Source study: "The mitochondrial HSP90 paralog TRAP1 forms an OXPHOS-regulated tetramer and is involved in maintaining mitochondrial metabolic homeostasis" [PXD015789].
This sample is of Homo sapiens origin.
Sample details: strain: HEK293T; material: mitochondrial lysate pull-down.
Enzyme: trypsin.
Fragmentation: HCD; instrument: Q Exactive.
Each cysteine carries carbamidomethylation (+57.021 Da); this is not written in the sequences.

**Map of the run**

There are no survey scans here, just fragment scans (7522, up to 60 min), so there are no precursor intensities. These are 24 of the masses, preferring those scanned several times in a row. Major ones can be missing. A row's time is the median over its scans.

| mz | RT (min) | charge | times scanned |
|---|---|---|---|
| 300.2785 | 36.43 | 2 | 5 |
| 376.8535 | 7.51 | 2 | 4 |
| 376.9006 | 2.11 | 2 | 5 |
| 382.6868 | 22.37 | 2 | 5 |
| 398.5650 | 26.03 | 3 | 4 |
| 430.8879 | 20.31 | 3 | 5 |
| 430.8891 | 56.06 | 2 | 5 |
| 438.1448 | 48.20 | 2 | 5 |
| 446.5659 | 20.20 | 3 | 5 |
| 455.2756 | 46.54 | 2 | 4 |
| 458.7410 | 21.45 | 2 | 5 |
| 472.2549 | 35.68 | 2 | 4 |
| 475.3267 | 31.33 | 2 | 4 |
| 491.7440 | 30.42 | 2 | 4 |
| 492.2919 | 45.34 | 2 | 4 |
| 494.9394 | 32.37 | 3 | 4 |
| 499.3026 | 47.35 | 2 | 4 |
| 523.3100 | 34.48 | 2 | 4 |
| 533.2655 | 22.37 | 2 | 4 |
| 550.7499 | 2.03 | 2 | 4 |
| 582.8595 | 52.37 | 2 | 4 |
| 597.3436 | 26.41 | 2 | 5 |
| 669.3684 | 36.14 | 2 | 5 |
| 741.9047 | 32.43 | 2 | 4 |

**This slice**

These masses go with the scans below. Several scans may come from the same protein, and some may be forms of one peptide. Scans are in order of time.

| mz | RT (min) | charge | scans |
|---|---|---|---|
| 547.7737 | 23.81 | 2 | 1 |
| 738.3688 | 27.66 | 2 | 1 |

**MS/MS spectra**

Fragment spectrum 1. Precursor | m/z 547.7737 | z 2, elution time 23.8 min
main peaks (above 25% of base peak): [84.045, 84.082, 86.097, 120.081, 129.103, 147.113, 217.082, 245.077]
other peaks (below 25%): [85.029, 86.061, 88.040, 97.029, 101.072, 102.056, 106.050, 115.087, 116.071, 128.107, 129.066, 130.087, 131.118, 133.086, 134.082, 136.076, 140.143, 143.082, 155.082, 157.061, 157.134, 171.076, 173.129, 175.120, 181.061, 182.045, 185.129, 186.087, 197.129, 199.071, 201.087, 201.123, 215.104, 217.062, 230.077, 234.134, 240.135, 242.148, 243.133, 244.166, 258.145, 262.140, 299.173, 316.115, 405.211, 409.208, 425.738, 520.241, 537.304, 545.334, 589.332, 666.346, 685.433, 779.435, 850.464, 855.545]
Ions assigned:
147.11 y1 +K
262.14 y2 +D
409.21 y3 +F
537.30 y4 +K
666.35 y5 +E
779.44 y6 +L
850.46 y7 +A
425.74 y7(2+)
245.08 b2 +DE
316.12 b3 +A
129.10 y1-18
130.09 y1-17
88.04 a1
217.08 a2
157.13 int(AL-28)
185.13 int(AL)
201.09 int(EA)
240.14 int(EK-18)
243.13 int(LE)
258.15 int(EK)
405.21 int(EKF)
520.24 int(EKFD)
84.05 immonium E-18
84.08 immonium K-17
86.10 immonium L/I
102.06 immonium E
120.08 immonium F
Interpretation: DEALEKFDK
Estimated confidence: 0.99

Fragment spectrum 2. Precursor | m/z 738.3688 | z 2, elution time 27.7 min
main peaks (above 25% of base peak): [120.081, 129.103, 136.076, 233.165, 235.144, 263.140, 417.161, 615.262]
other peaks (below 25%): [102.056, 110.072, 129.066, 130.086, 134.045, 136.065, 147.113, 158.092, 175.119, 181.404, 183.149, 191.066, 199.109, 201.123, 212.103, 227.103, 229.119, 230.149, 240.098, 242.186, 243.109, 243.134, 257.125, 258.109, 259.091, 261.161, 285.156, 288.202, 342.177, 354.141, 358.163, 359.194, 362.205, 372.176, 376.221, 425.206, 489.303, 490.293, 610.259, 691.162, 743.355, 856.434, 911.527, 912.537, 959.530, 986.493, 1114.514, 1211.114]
Ions assigned:
134.05 y1 +D
191.07 y2 +G
417.16 y4 +PE
615.26 y6 +PT
743.36 y7 +K
372.18 y7(2+)
856.43 y8 +L
1114.51 y10 +EE
263.14 b2 +VY
362.21 b3 +V
235.14 a2
199.11 int(PT)
201.12 int(VE-28)
227.10 int(PE)
229.12 int(VE)
242.19 int(LK)
243.13 int(EL)
259.09 int(EE)
358.16 int(VEE)
102.06 immonium E
136.08 immonium Y
Interpretation: VYVEELKPTPEGD
Estimated confidence: 0.99

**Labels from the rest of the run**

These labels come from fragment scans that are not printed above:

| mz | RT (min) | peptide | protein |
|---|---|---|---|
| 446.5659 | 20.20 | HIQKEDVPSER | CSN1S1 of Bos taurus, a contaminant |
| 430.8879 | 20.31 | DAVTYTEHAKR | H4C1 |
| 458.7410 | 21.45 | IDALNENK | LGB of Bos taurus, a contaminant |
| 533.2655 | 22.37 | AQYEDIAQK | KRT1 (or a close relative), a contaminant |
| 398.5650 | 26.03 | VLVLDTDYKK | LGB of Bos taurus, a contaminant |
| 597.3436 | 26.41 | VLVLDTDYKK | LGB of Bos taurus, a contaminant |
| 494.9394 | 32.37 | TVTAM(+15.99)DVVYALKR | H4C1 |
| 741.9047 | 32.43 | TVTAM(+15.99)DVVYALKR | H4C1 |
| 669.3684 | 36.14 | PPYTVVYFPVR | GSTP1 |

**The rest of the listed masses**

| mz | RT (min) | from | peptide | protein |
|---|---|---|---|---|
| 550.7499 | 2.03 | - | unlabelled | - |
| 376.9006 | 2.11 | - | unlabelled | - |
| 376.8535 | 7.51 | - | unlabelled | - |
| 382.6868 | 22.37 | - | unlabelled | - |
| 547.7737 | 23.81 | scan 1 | DEALEKFDK | LGB of Bos taurus, a contaminant |
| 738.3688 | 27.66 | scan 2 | VYVEELKPTPEGD | LGB of Bos taurus, a contaminant |
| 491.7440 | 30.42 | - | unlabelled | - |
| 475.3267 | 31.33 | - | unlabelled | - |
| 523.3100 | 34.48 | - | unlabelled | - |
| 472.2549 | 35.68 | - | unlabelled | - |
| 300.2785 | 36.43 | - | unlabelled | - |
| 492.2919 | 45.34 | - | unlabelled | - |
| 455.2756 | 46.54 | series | probably a PEG-type polymer or detergent, in a series 44.026 Da apart in neutral mass | - |
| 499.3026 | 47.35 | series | probably a PEG-type polymer or detergent, in a series 44.026 Da apart in neutral mass | - |
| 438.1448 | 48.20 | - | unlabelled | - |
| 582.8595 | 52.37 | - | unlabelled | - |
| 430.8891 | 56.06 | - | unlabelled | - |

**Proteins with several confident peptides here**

- Scans 1 and 2: 2 peptides of Beta-lactoglobulin (LGB, P02754, Bos taurus), a common contaminant. These scans cover residues 57-69 and 146-154 of its 178 residues.